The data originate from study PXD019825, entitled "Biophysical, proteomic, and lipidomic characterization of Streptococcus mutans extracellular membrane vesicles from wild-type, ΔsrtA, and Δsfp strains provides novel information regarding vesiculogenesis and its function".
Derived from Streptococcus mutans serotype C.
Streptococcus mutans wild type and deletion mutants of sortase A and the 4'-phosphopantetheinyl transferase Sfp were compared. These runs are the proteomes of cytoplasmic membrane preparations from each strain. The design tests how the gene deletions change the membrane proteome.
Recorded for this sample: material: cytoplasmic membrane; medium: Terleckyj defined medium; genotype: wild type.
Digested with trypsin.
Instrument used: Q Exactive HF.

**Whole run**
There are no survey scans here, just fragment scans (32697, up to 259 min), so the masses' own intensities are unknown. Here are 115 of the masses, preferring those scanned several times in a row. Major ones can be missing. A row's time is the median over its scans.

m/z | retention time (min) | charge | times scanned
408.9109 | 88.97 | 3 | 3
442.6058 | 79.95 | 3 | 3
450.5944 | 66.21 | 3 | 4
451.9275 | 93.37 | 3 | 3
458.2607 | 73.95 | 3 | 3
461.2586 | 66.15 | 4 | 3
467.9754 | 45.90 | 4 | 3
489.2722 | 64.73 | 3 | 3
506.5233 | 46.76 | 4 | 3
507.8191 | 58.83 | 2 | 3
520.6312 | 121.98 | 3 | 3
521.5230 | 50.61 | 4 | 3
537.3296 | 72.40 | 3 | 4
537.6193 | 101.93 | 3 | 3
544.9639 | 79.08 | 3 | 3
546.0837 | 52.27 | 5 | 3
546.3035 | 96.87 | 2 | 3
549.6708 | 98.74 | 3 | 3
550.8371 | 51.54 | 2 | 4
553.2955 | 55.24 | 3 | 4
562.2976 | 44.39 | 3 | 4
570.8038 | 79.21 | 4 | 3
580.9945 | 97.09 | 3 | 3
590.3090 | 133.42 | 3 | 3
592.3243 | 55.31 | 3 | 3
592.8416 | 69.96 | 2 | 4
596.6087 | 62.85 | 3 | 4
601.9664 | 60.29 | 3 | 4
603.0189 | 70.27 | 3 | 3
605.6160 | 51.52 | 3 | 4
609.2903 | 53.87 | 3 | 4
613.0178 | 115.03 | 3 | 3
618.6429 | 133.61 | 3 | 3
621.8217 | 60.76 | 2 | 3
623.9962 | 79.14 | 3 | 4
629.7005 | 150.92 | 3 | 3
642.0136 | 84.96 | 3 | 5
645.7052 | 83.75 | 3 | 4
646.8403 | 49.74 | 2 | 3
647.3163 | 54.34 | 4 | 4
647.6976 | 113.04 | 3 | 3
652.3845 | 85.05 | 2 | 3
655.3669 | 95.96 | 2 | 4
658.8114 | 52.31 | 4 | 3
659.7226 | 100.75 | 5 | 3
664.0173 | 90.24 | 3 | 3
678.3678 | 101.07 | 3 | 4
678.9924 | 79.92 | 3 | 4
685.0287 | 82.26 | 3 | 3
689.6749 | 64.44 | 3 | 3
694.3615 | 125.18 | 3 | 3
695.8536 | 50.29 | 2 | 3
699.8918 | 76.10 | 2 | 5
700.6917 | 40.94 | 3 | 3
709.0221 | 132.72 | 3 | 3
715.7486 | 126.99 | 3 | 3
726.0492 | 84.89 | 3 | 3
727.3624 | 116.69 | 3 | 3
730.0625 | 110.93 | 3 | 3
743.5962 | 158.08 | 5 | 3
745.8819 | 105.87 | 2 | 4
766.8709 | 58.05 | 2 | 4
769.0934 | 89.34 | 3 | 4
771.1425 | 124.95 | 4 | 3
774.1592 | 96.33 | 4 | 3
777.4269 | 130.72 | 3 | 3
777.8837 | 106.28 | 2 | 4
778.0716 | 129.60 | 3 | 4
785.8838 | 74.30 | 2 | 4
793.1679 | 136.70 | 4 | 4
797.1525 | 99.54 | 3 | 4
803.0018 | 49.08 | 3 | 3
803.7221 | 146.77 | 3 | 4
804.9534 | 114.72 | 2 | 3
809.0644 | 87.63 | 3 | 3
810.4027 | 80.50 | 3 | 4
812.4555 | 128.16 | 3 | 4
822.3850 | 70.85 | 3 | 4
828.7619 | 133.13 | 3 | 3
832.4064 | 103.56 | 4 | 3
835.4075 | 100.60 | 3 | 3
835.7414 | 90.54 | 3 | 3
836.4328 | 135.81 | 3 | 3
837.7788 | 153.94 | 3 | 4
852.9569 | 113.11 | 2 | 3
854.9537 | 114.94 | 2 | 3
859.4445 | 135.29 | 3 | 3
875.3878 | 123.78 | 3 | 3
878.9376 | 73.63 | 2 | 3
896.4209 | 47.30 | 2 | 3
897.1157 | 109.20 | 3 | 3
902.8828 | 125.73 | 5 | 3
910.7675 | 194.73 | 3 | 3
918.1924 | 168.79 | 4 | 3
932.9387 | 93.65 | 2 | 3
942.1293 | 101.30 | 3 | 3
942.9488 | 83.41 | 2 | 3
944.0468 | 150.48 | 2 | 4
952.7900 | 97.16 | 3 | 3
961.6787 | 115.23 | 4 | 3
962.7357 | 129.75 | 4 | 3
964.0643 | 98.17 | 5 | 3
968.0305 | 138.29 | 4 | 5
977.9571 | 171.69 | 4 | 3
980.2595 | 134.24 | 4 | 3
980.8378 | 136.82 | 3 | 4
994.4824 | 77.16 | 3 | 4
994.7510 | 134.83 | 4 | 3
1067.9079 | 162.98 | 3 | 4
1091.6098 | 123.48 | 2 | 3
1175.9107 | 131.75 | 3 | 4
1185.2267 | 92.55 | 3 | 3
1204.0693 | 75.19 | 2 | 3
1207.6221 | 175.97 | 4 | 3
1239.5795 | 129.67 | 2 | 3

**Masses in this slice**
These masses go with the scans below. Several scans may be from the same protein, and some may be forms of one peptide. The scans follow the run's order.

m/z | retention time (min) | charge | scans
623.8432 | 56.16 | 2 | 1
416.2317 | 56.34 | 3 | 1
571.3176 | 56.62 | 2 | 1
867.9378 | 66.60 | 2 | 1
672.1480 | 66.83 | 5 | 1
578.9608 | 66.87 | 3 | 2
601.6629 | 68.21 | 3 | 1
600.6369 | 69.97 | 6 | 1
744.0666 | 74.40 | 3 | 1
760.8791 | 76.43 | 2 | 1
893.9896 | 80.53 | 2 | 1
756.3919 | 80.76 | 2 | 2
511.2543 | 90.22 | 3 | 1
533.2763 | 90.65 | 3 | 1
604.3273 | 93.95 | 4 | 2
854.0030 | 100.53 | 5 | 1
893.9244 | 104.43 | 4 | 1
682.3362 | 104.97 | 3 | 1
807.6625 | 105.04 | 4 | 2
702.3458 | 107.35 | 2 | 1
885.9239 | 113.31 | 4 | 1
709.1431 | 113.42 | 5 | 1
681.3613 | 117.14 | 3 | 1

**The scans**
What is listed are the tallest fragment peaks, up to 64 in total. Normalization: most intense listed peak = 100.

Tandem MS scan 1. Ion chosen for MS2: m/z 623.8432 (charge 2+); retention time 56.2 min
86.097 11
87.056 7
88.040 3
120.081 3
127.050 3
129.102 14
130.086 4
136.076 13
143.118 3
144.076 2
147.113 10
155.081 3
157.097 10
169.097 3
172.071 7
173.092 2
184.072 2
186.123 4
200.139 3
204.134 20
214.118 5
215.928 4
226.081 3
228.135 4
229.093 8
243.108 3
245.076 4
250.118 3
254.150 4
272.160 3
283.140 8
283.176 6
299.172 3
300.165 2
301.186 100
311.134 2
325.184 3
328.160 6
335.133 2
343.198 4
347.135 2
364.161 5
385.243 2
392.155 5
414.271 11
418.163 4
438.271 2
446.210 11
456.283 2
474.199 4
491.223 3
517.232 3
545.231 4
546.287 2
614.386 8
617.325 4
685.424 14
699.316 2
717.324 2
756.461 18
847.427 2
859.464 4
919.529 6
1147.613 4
Fragment assignments:
147.11	y1 +K
204.13	y2 +G
301.19	y3 +P
414.27	y4 +L
614.39	y6 +SL
685.42	y7 +A
756.46	y8 +A
919.53	y9 +Y
1147.61	y12 +GGN
157.10	b2 +VG
214.12	b3 +G
328.16	b4 +N
491.22	b5 +Y
130.09	y1-NH3
283.18	y3-H2O
311.13	b4-NH3
474.20	b5-NH3
545.23	b6-NH3
129.10	a2
186.12	a3
300.17	a4
155.08	int. PG
229.09	int. GGN
254.15	int. ASL-H2O
272.16	int. ASL
335.13	int. GNY
343.20	int. AASL
385.24	int. ASLL
392.16	int. GGNY
86.10	L/I immonium
87.06	N immonium
136.08	Y immonium
Candidate sequences:
1. VGGNYAASLLPGK - 0.99
Probable second peptide in the scan: NGANLAVEEINKAGGIDGK/3 at m/z 624.00, with b2 172.07, b3 243.11, y6 546.29, y7 617.33, y9 859.46

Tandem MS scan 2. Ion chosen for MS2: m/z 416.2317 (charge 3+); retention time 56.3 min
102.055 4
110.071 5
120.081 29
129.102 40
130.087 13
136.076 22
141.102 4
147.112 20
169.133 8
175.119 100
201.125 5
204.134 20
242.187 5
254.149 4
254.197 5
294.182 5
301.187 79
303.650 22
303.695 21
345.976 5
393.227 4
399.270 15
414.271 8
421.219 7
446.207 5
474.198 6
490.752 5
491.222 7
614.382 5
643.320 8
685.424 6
The same neutral mass as scan 1, in a different charge state and at about the same time. Shared peaks include scan 1's b5, y1, y2, y3, y4, y6 and y7.
Fragment assignments:
147.11	y1 +K
204.13	y2 +G
301.19	y3 +P
414.27	y4 +L
614.38	y6 +SL
685.42	y7 +A
491.22	b5
130.09	y1-NH3
474.20	b5-NH3
129.10	a2
201.13	int. SL
136.08	Y immonium
Candidate sequences:
1. VGGNYAASLLPGK - 0.99

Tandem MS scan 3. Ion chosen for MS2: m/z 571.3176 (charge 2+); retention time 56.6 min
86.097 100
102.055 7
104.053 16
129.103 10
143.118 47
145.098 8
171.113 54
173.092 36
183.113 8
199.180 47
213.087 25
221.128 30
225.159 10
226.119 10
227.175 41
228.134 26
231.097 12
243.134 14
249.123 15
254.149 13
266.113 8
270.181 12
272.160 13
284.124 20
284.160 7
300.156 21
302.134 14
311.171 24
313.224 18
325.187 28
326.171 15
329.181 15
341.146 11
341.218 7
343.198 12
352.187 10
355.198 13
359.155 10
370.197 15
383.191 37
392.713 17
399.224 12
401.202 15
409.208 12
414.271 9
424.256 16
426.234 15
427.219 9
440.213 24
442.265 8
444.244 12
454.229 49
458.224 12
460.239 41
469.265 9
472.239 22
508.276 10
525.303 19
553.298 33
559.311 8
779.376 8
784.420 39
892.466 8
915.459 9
Fragment assignments:
460.24	y4
559.31	y5 +V
784.42	y7 +PQ
392.71	y7 2+
915.46	y8 +M
227.18	b2 +LL
129.10	y1-H2O
199.18	a2
325.19	int. PQV
426.23	int. QVPT
86.10	L/I immonium
104.05	M immonium
Candidate sequences:
1. LLMPQVPTDK - 0.90

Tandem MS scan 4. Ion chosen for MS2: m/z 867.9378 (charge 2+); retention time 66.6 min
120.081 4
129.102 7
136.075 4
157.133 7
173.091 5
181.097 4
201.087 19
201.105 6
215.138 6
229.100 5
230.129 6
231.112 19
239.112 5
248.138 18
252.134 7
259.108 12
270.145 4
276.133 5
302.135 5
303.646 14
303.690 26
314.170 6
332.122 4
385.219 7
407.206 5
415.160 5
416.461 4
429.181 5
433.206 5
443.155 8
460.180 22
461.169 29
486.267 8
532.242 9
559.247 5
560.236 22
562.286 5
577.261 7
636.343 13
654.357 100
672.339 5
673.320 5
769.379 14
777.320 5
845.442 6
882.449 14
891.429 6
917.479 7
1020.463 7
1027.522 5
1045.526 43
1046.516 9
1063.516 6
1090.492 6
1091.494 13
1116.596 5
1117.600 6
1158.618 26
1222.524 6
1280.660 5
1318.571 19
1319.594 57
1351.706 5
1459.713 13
Fragment assignments:
385.22	y3 +HTK
486.27	y4 +T
654.36	y6 +PA
769.38	y7 +D
1045.53	y9 +YL
1158.62	y10 +I
276.13	b2 +QF
577.26	b5 +SDV
129.10	y1-H2O
636.34	y6-H2O
1027.52	y9-H2O
259.11	b2-NH3
460.18	b4-H2O
461.17	b4-NH3
559.25	b5-H2O
560.24	b5-NH3
672.34	b6-H2O
673.32	b6-NH3
1063.52	b9-H2O
248.14	a2
173.09	int. AT
239.11	int. TH
252.13	int. PAT-H2O
270.15	int. PAT
302.14	int. SDV
407.21	int. PATH
120.08	F immonium
136.08	Y immonium
Candidate sequences:
1. QFSDVIYLDPATHTK - 0.99

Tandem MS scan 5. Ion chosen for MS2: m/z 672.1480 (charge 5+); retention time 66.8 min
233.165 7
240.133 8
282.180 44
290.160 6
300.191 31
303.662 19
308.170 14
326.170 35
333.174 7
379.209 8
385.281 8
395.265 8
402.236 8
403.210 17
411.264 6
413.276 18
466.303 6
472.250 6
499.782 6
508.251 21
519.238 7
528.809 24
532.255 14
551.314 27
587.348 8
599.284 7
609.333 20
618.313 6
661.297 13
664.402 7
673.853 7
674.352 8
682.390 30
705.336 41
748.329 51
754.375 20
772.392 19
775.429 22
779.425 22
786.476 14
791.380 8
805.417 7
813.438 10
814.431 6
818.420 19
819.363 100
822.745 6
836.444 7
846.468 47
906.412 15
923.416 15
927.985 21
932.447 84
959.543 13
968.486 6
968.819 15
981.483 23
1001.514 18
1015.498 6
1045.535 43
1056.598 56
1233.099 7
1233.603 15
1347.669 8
Fragment assignments:
402.24	y4
587.35	y6 +GK
775.43	y8 +ST
846.47	y9 +A
959.54	y10 +I
1056.60	y11 +P
528.81	y11 2+
927.99	y18 2+
1001.51	y19 2+ +F
1233.10	y23 2+
968.49	y27 3+
326.17	b3 +VEP
551.31	b5 +KP
664.40	b6 +I
779.43	b7 +D
379.21	y8-H2O 2+
282.18	int. PIA
968.82	y27 3+ isotope
1233.60	y23 2+ isotope
Candidate sequences:
1. VEPKPIDIGDYQFGFHDDVKPIASTGKGPTK - 0.90
Probable second peptide in the scan: GLHAEPWDKYISVADEGK/3 at m/z 672.33, with b3 308.17, y3 333.17, b5 508.25, y5 519.24, y7 705.34, b7 791.38, y8 818.42, b8 906.41, y9 981.48

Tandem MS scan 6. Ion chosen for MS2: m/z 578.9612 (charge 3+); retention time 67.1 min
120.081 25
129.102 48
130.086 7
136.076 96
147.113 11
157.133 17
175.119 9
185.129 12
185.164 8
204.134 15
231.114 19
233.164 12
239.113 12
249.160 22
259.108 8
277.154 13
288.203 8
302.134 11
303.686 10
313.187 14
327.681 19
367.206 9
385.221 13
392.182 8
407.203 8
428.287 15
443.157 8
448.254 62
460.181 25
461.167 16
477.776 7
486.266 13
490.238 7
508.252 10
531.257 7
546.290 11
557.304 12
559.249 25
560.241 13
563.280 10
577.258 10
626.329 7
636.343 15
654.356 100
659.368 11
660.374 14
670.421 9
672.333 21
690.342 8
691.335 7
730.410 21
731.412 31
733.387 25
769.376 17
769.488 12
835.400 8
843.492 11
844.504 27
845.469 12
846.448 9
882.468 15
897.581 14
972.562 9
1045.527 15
Same neutral mass as scan 4, in a different charge state. Shared peaks include scan 4's b5, y3, y4, y6, y7 and y9.
Fragment assignments:
147.11	y1 +K
385.22	y3 +HT
486.27	y4 +T
557.30	y5 +A
654.36	y6 +P
327.68	y6 2+
769.38	y7 +D
882.47	y8 +L
1045.53	y9 +Y
577.26	b5
690.34	b6 +I
129.10	y1-H2O
130.09	y1-NH3
367.21	y3-H2O
636.34	y6-H2O
259.11	b2-NH3
460.18	b4-H2O
461.17	b4-NH3
559.25	b5-H2O
560.24	b5-NH3
672.33	b6-H2O
835.40	b7-H2O
239.11	int. TH
249.16	int. IY-CO
277.15	int. IY
302.13	int. SDV
392.18	int. YLD
407.20	int. PATH
508.25	int. PATHT
120.08	F immonium
136.08	Y immonium
Candidate sequences:
1. QFSDVIYLDPATHTK - 0.99

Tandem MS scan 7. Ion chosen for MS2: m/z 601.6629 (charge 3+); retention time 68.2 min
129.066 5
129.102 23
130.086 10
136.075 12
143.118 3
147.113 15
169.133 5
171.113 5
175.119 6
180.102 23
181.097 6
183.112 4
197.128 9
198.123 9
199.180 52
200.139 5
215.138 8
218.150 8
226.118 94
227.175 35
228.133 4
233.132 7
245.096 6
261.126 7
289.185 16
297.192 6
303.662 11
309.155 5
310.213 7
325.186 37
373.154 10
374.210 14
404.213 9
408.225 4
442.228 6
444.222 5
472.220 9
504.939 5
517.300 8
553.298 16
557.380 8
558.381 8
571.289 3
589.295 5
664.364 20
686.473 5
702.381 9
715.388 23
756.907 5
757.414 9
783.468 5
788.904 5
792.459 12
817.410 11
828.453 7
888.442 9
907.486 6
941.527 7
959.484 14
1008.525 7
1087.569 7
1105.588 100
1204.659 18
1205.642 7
Fragment assignments:
147.11	y1 +K
218.15	y2 +A
289.19	y3 +A
404.21	y4 +D
517.30	y5 +I
664.36	y6 +F
792.46	y7 +K
907.49	y8 +D
1008.53	y9 +T
1105.59	y10 +P
553.30	y10 2+
1204.66	y11 +V
715.39	y13 2+ +PQ
788.90	y14 2+ +M(ox)
227.18	b2 +LL
374.21	b3 +M(ox)
129.10	y1-H2O
130.09	y1-NH3
200.14	y2-H2O
1087.57	y10-H2O
756.91	y14-CH4SO 2+
310.21	b3-CH4SO
199.18	a2
169.13	int. VP-CO
197.13	int. VP
198.12	int. PQ-CO
226.12	int. PQ
228.13	int. QV
233.13	int. LM(ox)-CO
245.10	int. M(ox)P
261.13	int. LM(ox)
325.19	int. PQV
373.15	int. M(ox)PQ
442.23	int. PTDK
472.22	int. M(ox)PQV
589.30	int. PTDKF
702.38	int. PTDKFI
757.41	y14-CH4SO 2+ isotope
Candidate sequences:
1. LLM(ox)PQVPTDKFIDAAK - 0.99

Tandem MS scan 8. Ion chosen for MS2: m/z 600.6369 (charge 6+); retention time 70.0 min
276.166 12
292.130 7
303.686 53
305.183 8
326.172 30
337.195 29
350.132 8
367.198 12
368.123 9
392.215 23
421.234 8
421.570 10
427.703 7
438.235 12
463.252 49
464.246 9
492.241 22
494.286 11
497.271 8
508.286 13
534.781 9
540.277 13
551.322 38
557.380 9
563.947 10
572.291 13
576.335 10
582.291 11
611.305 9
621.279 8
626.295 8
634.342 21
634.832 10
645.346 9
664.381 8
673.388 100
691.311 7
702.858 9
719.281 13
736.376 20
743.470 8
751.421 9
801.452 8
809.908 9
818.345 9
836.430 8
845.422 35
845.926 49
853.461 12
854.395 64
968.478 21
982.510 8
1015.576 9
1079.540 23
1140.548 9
Fragment assignments:
305.18	y3 +TGK
392.22	y4 +S
463.25	y5 +A
576.34	y6 +I
673.39	y7 +P
337.20	y7 2+
1015.58	y10 +DVK
508.29	y10 2+
634.34	y12 2+ +HD
736.38	y14 2+ +GF
809.91	y15 2+ +F
626.30	b5
854.40	b7 +VE
427.70	b7 2+
1079.54	b9 +PK
540.28	b9 2+
645.35	b11 2+ +PI
702.86	b12 2+ +D
845.42	b15 2+ +IGD
563.95	b15 3+
836.43	b15-H2O 2+
292.13	int. YQ
326.17	int. VEP
551.32	int. PKPID
611.31	int. PIDIGD
845.93	b15 2+ isotope
Candidate sequences:
1. PENERVEPKPIDIGDYQFGFHDDVKPIASTGK - 0.90

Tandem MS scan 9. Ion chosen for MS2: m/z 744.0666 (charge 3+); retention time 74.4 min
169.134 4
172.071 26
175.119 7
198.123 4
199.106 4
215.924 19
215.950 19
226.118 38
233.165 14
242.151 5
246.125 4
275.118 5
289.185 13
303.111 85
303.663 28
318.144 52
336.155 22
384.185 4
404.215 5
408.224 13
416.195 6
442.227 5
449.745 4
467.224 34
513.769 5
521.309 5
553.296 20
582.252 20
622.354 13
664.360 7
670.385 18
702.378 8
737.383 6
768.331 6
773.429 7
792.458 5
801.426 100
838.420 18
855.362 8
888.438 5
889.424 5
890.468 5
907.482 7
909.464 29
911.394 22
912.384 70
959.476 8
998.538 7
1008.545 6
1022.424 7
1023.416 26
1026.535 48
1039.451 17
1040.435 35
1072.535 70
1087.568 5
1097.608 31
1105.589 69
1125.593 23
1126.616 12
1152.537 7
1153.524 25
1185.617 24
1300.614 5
Relative to scan 7, the neutral mass is about 427.21 Da heavier. The peaks in common include scan 7's y3, y4, y6, y7, y8, y9, y10 and y10 2+. Moved by the same mass: that scan's b3 to 801.43 (b7 here).
Fragment assignments:
289.19	y3 +AAK
404.22	y4 +D
664.36	y6 +FI
792.46	y7 +K
907.48	y8 +D
1008.55	y9 +T
1105.59	y10 +P
553.30	y10 2+
670.39	b6
801.43	b7 +M
449.75	b8 2+ +P
1026.54	b9 +Q
513.77	b9 2+
1125.59	b10 +V
890.47	y8-NH3
1087.57	y10-H2O
773.43	a7
998.54	a9
1097.61	a10
442.23	int. PTDK
702.38	int. PTDKFI
Candidate sequences:
1. TADRLLMPQVPTDKFIDAAK - 0.99
Probable second peptide in the scan: NGMIYATDTLNFK/2 at m/z 744.36, with b2 172.07, b3 303.11, y3 408.22, b4 416.20, y4 521.31, y5 622.35, y6 737.38, y8 909.46, y10 1185.62

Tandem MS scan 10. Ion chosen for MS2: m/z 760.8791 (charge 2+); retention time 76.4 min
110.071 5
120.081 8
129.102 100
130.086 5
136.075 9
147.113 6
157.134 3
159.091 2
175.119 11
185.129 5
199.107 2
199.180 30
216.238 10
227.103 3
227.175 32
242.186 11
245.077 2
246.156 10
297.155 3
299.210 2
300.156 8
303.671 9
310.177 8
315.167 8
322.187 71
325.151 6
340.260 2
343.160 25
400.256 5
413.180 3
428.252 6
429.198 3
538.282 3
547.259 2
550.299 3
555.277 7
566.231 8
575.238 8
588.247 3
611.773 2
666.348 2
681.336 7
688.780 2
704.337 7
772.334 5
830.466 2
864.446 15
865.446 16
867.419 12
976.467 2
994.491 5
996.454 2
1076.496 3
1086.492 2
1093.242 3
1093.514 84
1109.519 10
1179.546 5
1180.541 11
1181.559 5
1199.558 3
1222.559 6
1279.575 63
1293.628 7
Fragment assignments:
175.12	y1 +R
322.19	y2 +F
550.30	y4 +LD
681.34	y5 +M
867.42	y6 +W
996.45	y7 +E
1093.51	y8 +P
547.26	y8 2+
1222.56	y9 +E
611.77	y9 2+
1279.58	y10 +G
704.34	y11 2+ +K
242.19	b2 +IK
299.21	b3 +G
428.25	b4 +E
1199.56	b10
1076.50	y8-NH3
1181.56	b10-H2O
400.26	a4
199.11	int. EP-CO
227.10	int. EP
297.16	int. KGE-H2O
315.17	int. KGE
413.18	int. PEW
772.33	int. PEWMLD
120.08	F immonium
159.09	W immonium
Candidate sequences:
1. IKGEPEWMLDFR - 0.99

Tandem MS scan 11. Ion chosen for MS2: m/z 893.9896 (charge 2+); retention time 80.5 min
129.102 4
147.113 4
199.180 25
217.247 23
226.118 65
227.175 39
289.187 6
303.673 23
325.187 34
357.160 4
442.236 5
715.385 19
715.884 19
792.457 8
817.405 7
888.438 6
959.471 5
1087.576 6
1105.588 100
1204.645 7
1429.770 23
Relative to scan 7, this peptide measures about 16.00 Da lighter. The peaks in common include that scan's b2, y1, y3, y7, y10, y11 and y13 2+.
Fragment assignments:
147.11	y1 +K
289.19	y3 +AA
792.46	y7
1105.59	y10 +PTD
1204.65	y11 +V
1429.77	y13 +PQ
715.39	y13 2+
227.18	b2 +LL
129.10	y1-H2O
1087.58	y10-H2O
199.18	a2
226.12	int. PQ
325.19	int. PQV
357.16	int. MPQ
715.88	y13 2+ isotope
Candidate sequences:
1. LLMPQVPTDKFIDAAK - 0.90

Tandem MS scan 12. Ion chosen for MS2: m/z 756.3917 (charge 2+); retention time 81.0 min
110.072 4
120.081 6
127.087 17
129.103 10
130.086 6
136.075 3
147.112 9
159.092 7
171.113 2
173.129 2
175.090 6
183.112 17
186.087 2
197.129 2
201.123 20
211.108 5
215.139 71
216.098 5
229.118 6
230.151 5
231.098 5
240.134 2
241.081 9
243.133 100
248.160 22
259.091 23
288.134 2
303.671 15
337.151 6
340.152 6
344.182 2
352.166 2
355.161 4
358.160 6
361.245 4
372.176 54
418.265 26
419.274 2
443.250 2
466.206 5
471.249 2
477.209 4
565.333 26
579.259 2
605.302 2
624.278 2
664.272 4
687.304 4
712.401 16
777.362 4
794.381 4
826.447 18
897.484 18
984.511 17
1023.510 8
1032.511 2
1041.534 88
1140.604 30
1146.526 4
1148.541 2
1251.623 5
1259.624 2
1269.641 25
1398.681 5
Fragment assignments:
147.11	y1 +K
248.16	y2 +T
361.25	y3 +I
418.27	y4 +G
565.33	y5 +F
712.40	y6 +F
826.45	y7 +N
897.48	y8 +A
984.51	y9 +S
1041.53	y10 +G
1140.60	y11 +V
1269.64	y12 +E
1398.68	y13 +E
243.13	b2 +IE
372.18	b3 +E
129.10	y1-H2O
130.09	y1-NH3
230.15	y2-H2O
1251.62	y12-H2O
215.14	a2
344.18	a3
171.11	int. GI
186.09	int. AN
201.12	int. EV-CO
211.11	int. EV-H2O
216.10	int. GSA
229.12	int. EV
231.10	int. EE-CO
241.08	int. EE-H2O
259.09	int. EE
340.15	int. EEV-H2O
352.17	int. FFG
358.16	int. EEV
466.21	int. NFFG
120.08	F immonium
Candidate sequences:
1. IEEVGSANFFGITK - 0.99

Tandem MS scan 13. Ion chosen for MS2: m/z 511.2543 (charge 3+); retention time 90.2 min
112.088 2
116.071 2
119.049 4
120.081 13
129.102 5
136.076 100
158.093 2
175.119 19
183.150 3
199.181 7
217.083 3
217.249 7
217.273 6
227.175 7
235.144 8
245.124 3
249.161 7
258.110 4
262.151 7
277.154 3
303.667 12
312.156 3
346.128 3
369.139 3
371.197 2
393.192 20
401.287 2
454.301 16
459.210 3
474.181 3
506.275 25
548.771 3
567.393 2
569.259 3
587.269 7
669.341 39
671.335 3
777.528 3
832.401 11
Fragment assignments:
175.12	y1 +R
262.15	y2 +S
393.19	y3 +M
506.28	y4 +L
669.34	y5 +Y
832.40	y6 +Y
459.21	b4
587.27	b5 +Q
158.09	y1-NH3
245.12	y2-NH3
312.16	b3-H2O
569.26	b5-H2O
217.08	int. SE
249.16	int. LY-CO
258.11	int. EQ
277.15	int. LY
474.18	int. SEEQ
112.09	R-NH3 immonium
136.08	Y immonium
Candidate sequences:
1. ISEEQLYYLMSR - 0.99

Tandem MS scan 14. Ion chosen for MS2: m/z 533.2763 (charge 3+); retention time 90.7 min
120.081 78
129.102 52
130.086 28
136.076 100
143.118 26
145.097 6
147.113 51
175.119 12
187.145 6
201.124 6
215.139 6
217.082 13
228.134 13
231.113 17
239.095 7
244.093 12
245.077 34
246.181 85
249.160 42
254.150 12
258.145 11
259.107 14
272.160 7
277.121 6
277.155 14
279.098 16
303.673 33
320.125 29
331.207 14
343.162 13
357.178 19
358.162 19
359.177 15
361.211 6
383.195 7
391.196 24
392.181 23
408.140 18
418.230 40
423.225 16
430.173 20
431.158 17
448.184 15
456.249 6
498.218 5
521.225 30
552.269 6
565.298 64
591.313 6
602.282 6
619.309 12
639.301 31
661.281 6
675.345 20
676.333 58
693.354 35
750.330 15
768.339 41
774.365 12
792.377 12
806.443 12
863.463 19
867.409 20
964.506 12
Fragment assignments:
147.11	y1 +K
246.18	y2 +V
361.21	y3 +D
418.23	y4 +G
565.30	y5 +F
693.35	y6 +Q
806.44	y7 +I
863.46	y8 +G
964.51	y9 +T
277.16	b2 +LY
392.18	b3 +D
521.23	b4 +E
792.38	b7 +LTG
129.10	y1-H2O
130.09	y1-NH3
675.35	y6-H2O
676.33	y6-NH3
423.23	y8-H2O 2+
774.37	b7-H2O
249.16	a2
187.15	int. LT-CO
215.14	int. LT
217.08	int. DE-CO
245.08	int. DE
254.15	int. LTG-H2O
272.16	int. LTG
279.10	int. YD
320.13	int. FGD
358.16	int. DEL
408.14	int. YDE
448.18	int. QFGD
120.08	F immonium
136.08	Y immonium
Candidate sequences:
1. LYDELTGIQFGDVK - 0.99
Probable second peptide in the scan: LNEVYLVESEFEK/3 at m/z 533.60, with b2 228.13, b3 357.18, b4 456.25, y4 552.27, b5 619.31, y5 639.30, y6 768.34, y7 867.41

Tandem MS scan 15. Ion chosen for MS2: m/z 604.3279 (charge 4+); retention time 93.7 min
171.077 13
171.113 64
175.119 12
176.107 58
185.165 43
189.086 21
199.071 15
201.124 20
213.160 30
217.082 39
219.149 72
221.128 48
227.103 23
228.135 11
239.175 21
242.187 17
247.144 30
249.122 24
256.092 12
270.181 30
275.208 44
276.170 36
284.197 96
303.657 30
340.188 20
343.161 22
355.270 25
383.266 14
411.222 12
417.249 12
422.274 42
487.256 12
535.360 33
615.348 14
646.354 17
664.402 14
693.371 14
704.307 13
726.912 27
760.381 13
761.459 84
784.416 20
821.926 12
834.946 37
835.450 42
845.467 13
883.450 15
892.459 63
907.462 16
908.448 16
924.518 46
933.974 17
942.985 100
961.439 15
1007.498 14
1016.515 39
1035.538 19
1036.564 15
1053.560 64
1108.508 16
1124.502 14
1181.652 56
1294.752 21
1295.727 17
Fragment assignments:
275.21	y2 +KK
422.27	y3 +F
535.36	y4 +L
664.40	y5 +E
761.46	y6 +P
924.52	y7 +Y
1053.56	y8 +E
1181.65	y9 +K
1294.75	y10 +L
726.91	y12 2+ +SA
784.42	y13 2+ +D
834.95	y14 2+ +T
892.46	y15 2+ +D
942.99	y16 2+ +T
1016.52	y17 2+ +F
171.11	b2 +LG
284.20	b3 +I
383.27	b4 +V
883.45	y15-H2O 2+
933.97	y16-H2O 2+
355.27	a4
185.17	int. IV-CO
189.09	int. TD-CO
199.07	int. TD-H2O
213.16	int. IV
217.08	int. TD
219.15	int. VF-CO
221.13	int. FT-CO
227.10	int. PE
242.19	int. LK
247.14	int. VF
249.12	int. FT
270.18	int. GIV
276.17	int. FK
340.19	int. PEL
417.25	int. GIVF
487.26	int. PELF
615.35	int. PELFK
835.45	y14 2+ isotope
Candidate sequences:
1. LGIVFTDTDSALKEYPELFKK - 0.99

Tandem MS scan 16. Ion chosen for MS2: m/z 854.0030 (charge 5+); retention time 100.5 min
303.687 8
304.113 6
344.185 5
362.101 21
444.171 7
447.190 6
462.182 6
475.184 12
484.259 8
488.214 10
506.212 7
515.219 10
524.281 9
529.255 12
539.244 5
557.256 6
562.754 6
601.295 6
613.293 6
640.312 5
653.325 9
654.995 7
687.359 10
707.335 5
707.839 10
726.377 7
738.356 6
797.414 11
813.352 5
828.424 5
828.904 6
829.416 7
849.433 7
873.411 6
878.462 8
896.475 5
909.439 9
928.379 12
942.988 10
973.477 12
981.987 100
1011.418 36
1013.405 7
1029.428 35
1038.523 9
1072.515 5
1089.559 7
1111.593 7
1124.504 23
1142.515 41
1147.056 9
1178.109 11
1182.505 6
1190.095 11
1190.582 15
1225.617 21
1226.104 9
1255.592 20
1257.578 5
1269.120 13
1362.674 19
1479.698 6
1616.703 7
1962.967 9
Fragment assignments:
484.26	y4
613.29	y5 +E
726.38	y6 +L
797.41	y7 +A
896.48	y8 +V
1225.62	y11 +NSQ
1362.67	y12 +H
1962.97	y17
981.99	y17 2+
655.00	y17 3+
1038.52	y18 2+ +I
1190.10	y21 2+ +SDT
1269.12	y23 2+ +SA
524.28	b5
653.33	b6 +E
813.35	b7 +C(cam)
928.38	b8 +D
1029.43	b9 +T
515.22	b9 2+
1142.52	b10 +I
1255.59	b11 +I
1616.70	b14 +MDD
878.46	y8-H2O
973.48	y17-NH3 2+
1011.42	b9-H2O
506.21	b9-H2O 2+
1124.50	b10-H2O
562.75	b10-H2O 2+
304.11	int. SDT
362.10	int. MDD
475.18	int. IMDD
488.21	int. PFNE
601.30	int. PFNEI
738.36	int. PFNEIH
Candidate sequences:
1. SVSHIEC(cam)DTIIMDDISASDTIPFNEIHNSQVALEHEAK - 0.99

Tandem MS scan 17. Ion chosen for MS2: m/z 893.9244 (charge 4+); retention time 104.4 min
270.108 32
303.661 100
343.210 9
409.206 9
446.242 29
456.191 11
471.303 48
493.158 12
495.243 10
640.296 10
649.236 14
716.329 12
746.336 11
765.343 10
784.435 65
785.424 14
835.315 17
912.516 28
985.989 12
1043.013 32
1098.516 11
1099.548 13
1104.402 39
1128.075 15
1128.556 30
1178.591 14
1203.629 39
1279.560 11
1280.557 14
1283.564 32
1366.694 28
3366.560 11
Fragment assignments:
343.21	y3 +PAR
471.30	y4 +K
784.44	y7 +PTD
912.52	y8 +K
1203.63	y10 +YQ
1366.69	y11 +Y
1043.01	y17 2+
1099.55	y18 2+ +I
1128.08	y19 2+ +G
1178.59	y20 2+ +T
649.24	b5
835.32	b6 +W
1104.40	b9 +GPD
456.19	b4-CH4SO
270.11	int. GPD
493.16	int. DFDD
Candidate sequences:
1. M(ox)PM(ox)QEWGPDLTGIDFDDIIYYQKPTDKPAR - 0.90

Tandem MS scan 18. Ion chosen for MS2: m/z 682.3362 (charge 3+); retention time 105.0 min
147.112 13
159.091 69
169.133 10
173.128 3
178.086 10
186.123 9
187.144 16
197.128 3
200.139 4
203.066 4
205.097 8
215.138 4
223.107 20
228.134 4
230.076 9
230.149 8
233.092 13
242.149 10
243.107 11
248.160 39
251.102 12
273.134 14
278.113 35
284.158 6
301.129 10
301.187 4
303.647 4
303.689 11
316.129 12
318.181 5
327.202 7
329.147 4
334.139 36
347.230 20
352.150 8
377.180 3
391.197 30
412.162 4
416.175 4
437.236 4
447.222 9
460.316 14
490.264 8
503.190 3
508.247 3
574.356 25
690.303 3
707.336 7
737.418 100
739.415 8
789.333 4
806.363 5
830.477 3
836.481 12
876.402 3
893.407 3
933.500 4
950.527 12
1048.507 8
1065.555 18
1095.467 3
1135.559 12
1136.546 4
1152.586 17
Fragment assignments:
147.11	y1 +K
248.16	y2 +T
347.23	y3 +V
460.32	y4 +L
574.36	y5 +N
737.42	y6 +Y
836.48	y7 +V
950.53	y8 +N
1065.56	y9 +D
1152.59	y10 +S
251.10	b2 +YS
352.15	b3 +T
707.34	b6 +IQN
893.41	b7 +W
1095.47	b9 +SD
230.15	y2-H2O
933.50	y8-NH3
1135.56	y10-NH3
233.09	b2-H2O
334.14	b3-H2O
447.22	b4-H2O
690.30	b6-NH3
223.11	a2
187.14	int. TI-CO
197.13	int. TI-H2O
200.14	int. NL-CO
203.07	int. SD
215.14	int. TI
228.13	int. NL
230.08	int. DN
242.15	int. IQ
243.11	int. QN
273.13	int. NW-CO
278.11	int. YN
301.13	int. NW
327.20	int. NLV
329.15	int. DNV
377.18	int. NVY
391.20	int. YNL
416.18	int. SDNV
490.26	int. VYNL
503.19	int. NWSD
159.09	W immonium
Candidate sequences:
1. YSTIQNWSDNVYNLVTK - 0.99

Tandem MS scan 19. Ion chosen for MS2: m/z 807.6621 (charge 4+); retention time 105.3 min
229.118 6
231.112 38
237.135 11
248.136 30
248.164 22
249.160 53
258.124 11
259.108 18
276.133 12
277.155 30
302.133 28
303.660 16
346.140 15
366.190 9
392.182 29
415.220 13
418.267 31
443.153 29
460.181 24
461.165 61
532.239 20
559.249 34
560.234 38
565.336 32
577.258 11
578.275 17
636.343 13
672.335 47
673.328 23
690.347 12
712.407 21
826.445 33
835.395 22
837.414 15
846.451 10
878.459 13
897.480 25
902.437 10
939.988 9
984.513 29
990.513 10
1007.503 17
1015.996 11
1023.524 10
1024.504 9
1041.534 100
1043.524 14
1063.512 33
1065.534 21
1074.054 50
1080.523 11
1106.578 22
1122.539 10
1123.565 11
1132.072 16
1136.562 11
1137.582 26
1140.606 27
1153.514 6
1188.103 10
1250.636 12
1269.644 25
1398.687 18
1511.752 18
Compared with scan 6, this peptide measures about 1492.76 Da heavier. Recurring here: scan 6's b5 and b6. Shifted by that mass, divided by the ion's charge: scan 6's y6 2+ to 1074.05 (y20 2+ here).
Fragment assignments:
248.16	y2 +TK
418.27	y4 +GI
565.34	y5 +F
712.41	y6 +F
826.45	y7 +N
897.48	y8 +A
984.51	y9 +S
1041.53	y10 +G
1140.61	y11 +V
1269.64	y12 +E
1398.69	y13 +E
1511.75	y14 +I
1074.05	y20 2+
1188.10	y22 2+ +LD
276.13	b2 +QF
577.26	b5 +SDV
690.35	b6 +I
1023.52	y10-H2O
1024.50	y10-NH3
1123.57	y11-NH3
1065.53	y20-NH3 2+
258.12	b2-H2O
259.11	b2-NH3
346.14	b3-NH3
460.18	b4-H2O
461.17	b4-NH3
559.25	b5-H2O
560.23	b5-NH3
672.34	b6-H2O
673.33	b6-NH3
835.40	b7-H2O
1063.51	b9-H2O
248.14	a2
229.12	int. LD
249.16	int. IY-CO
277.16	int. IY
302.13	int. SDV
392.18	int. YLD
415.22	int. SDVI
636.34	int. PATHTK
Candidate sequences:
1. QFSDVIYLDPATHTKIEEVGSANFFGITK - 0.99

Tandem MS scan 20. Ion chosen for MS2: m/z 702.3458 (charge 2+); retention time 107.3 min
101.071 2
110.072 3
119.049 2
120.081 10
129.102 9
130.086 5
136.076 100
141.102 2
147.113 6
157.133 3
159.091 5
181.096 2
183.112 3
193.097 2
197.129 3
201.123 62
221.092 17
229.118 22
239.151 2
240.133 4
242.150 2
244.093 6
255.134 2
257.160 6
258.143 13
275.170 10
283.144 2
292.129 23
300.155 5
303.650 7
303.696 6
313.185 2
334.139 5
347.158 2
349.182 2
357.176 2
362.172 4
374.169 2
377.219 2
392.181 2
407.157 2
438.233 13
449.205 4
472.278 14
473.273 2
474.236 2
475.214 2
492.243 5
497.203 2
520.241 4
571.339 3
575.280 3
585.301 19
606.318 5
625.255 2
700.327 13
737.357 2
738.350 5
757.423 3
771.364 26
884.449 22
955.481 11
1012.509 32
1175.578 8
Fragment assignments:
147.11	y1 +K
275.17	y2 +Q
438.23	y3 +Y
585.30	y4 +F
700.33	y5 +D
771.36	y6 +A
884.45	y7 +L
955.48	y8 +A
1012.51	y9 +G
1175.58	y10 +Y
229.12	b2 +DL
392.18	b3 +Y
449.21	b4 +G
520.24	b5 +A
129.10	y1-H2O
130.09	y1-NH3
257.16	y2-H2O
258.14	y2-NH3
374.17	b3-H2O
201.12	a2
492.24	a5
193.10	int. YG-CO
221.09	int. YG
242.15	int. GAL
292.13	int. YQ
300.16	int. LAD
313.19	int. GALA
334.14	int. ADF
497.20	int. ADFY
101.07	Q immonium
120.08	F immonium
136.08	Y immonium
Candidate sequences:
1. DLYGALADFYQK - 0.99

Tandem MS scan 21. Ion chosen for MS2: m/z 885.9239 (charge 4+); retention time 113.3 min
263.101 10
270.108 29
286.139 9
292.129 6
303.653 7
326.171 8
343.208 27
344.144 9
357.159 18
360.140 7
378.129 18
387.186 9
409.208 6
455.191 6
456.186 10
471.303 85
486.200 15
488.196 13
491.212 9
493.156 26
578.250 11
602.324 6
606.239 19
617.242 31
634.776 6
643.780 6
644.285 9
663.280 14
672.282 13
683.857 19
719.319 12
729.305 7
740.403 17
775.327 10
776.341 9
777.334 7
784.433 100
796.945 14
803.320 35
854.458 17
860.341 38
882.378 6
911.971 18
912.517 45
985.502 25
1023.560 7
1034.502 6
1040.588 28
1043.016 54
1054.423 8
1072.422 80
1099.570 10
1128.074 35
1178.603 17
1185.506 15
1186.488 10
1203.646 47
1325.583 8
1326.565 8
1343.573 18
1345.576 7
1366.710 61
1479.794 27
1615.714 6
Relative to scan 17, the neutral mass is about 32.00 Da lighter. Recurring here: scan 17's y7, y8, y10, y11, y17 2+, y18 2+, y19 2+ and y20 2+. Moved by the same mass: scan 17's b5 to 617.24, b6 to 803.32, b9 to 1072.42.
Fragment assignments:
343.21	y3 +PAR
471.30	y4 +K
784.43	y7 +PTD
912.52	y8 +K
1040.59	y9 +Q
1203.65	y10 +Y
602.32	y10 2+
1366.71	y11 +Y
683.86	y11 2+
1479.79	y12 +I
740.40	y12 2+
796.95	y13 2+ +I
854.46	y14 2+ +D
911.97	y15 2+ +D
985.50	y16 2+ +F
1043.02	y17 2+ +D
1099.57	y18 2+ +I
1128.07	y19 2+ +G
1178.60	y20 2+ +T
360.14	b3 +MPM
488.20	b4 +Q
617.24	b5 +E
803.32	b6 +W
860.34	b7 +G
1072.42	b9 +PD
1185.51	b10 +L
1343.57	b12 +TG
1023.56	y9-NH3
1034.50	y17-NH3 2+
775.33	a6
263.10	int. DF
270.11	int. GPD
286.14	int. GID
292.13	int. YQ
326.17	int. PDL
344.14	int. DDI
357.16	int. PMQ
378.13	int. DFD
387.19	int. DLTG
455.19	int. YYQ
456.19	int. WGPD
486.20	int. PMQE
491.21	int. IDFD
493.16	int. DFDD
672.28	int. PMQEW
729.31	int. PMQEWG
Candidate sequences:
1. MPMQEWGPDLTGIDFDDIIYYQKPTDKPAR - 0.75
2. PMMQEWGPDLTGIDFDDIIYYQKPTDKPAR - 0.25

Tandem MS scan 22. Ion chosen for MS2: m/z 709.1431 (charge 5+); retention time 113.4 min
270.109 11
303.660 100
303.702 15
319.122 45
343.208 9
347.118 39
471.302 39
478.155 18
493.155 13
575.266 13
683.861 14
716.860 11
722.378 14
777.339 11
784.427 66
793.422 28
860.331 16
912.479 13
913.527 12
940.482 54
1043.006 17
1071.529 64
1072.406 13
Fragment assignments:
343.21	y3 +PAR
471.30	y4 +K
784.43	y7 +PTD
683.86	y11 2+
1043.01	y17 2+
860.33	b7
1072.41	b9 +PD
270.11	int. GPD
493.16	int. DFDD
Candidate sequences:
1. MPMQEWGPDLTGIDFDDIIYYQKPTDKPAR isolated at M+1 - 0.60
2. something unlisted - 0.40

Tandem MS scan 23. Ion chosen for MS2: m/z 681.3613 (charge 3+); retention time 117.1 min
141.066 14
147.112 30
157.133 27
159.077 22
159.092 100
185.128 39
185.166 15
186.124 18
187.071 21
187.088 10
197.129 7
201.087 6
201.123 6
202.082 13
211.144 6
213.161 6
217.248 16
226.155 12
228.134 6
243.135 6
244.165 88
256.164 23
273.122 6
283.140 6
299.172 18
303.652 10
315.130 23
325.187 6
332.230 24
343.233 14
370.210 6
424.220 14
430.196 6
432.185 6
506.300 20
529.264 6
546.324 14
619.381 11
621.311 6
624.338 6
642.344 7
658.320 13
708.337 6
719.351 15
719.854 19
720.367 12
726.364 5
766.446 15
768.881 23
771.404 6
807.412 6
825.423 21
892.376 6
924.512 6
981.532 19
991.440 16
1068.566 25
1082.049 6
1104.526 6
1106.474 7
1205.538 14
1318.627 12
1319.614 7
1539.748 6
Fragment assignments:
147.11	y1 +K
244.17	y2 +P
343.23	y3 +V
506.30	y4 +Y
619.38	y5 +I
766.45	y6 +F
924.51	y8 +GT
981.53	y9 +G
1068.57	y10 +S
185.13	b2 +LA
256.16	b3 +A
226.16	y2-H2O
624.34	b7-NH3
771.40	b8-NH3
157.13	a2
141.07	int. SA-H2O
159.08	int. SA
197.13	int. VP
202.08	int. NS
228.13	int. LN
299.17	int. ALN
370.21	int. AALN
424.22	int. FIY
159.09	W immonium
Candidate sequences:
1. LAALNSAFWSGGTFIYVPK - 0.99

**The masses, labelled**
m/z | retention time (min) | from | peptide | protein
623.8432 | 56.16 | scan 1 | VGGNYAASLLPGK | Branched-chain-amino-acid aminotransferase (A0AAX1K3V3)
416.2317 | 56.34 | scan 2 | VGGNYAASLLPGK | Branched-chain-amino-acid aminotransferase (A0AAX1K3V3)
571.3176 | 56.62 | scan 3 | LLMPQVPTDK | Branched-chain-amino-acid aminotransferase (A0AAX1K3V3)
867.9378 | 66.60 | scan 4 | QFSDVIYLDPATHTK | Branched-chain-amino-acid aminotransferase (A0AAX1K3V3)
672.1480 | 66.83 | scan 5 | VEPKPIDIGDYQFGFHDDVKPIASTGKGPTK | sufB
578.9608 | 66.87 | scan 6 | QFSDVIYLDPATHTK | Branched-chain-amino-acid aminotransferase (A0AAX1K3V3)
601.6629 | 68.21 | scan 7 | LLM(ox)PQVPTDKFIDAAK | Branched-chain-amino-acid aminotransferase (A0AAX1K3V3)
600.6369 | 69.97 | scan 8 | PENERVEPKPIDIGDYQFGFHDDVKPIASTGK | sufB
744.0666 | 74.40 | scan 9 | TADRLLMPQVPTDKFIDAAK | Branched-chain-amino-acid aminotransferase (A0AAX1K3V3)
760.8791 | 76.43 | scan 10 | IKGEPEWMLDFR | sufB
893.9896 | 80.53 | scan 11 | LLMPQVPTDKFIDAAK | Branched-chain-amino-acid aminotransferase (A0AAX1K3V3)
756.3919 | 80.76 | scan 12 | IEEVGSANFFGITK | Branched-chain-amino-acid aminotransferase (A0AAX1K3V3)
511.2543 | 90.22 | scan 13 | ISEEQLYYLMSR | sufB
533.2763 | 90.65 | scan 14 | LYDELTGIQFGDVK | Branched-chain-amino-acid aminotransferase (A0AAX1K3V3)
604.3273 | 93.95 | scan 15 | LGIVFTDTDSALKEYPELFKK | sufB
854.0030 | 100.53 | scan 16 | SVSHIEC(cam)DTIIMDDISASDTIPFNEIHNSQVALEHEAK | sufB
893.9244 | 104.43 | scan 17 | M(ox)PM(ox)QEWGPDLTGIDFDDIIYYQKPTDKPAR | sufB
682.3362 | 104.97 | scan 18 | YSTIQNWSDNVYNLVTK | sufB
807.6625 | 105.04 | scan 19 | QFSDVIYLDPATHTKIEEVGSANFFGITK | Branched-chain-amino-acid aminotransferase (A0AAX1K3V3)
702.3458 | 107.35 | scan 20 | DLYGALADFYQK | Cysteine hydrolase (A0AAX1K2K7)
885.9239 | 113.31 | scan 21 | MPMQEWGPDLTGIDFDDIIYYQKPTDKPAR (uncertain) | sufB, if the peptide is right
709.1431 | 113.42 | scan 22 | MPMQEWGPDLTGIDFDDIIYYQKPTDKPAR isolated at M+1 (uncertain) | sufB, if the peptide is right
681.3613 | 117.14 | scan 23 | LAALNSAFWSGGTFIYVPK | sufB

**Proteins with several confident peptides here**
- Scans 1, 2, 3, 4, 6, 7, 9, 11, 12, 14 and 19: 8 peptides of Branched-chain-amino-acid aminotransferase (IGS65_002285, A0AAX1K3V3). These scans cover residues 85-104, 185-197, 203-231 and 317-330 of its 341 residues.
- Scans 5, 8, 10, 13, 15, 16, 17, 18 and 23: 9 peptides of Fe-S cluster assembly protein SufB (sufB, A0AAX1K1K6). These scans cover residues 2-37, 46-57, 67-96, 145-165, 178-196, 264-280, 375-412 and 416-427 of its 471 residues. Scans 21 and 22 may belong here too.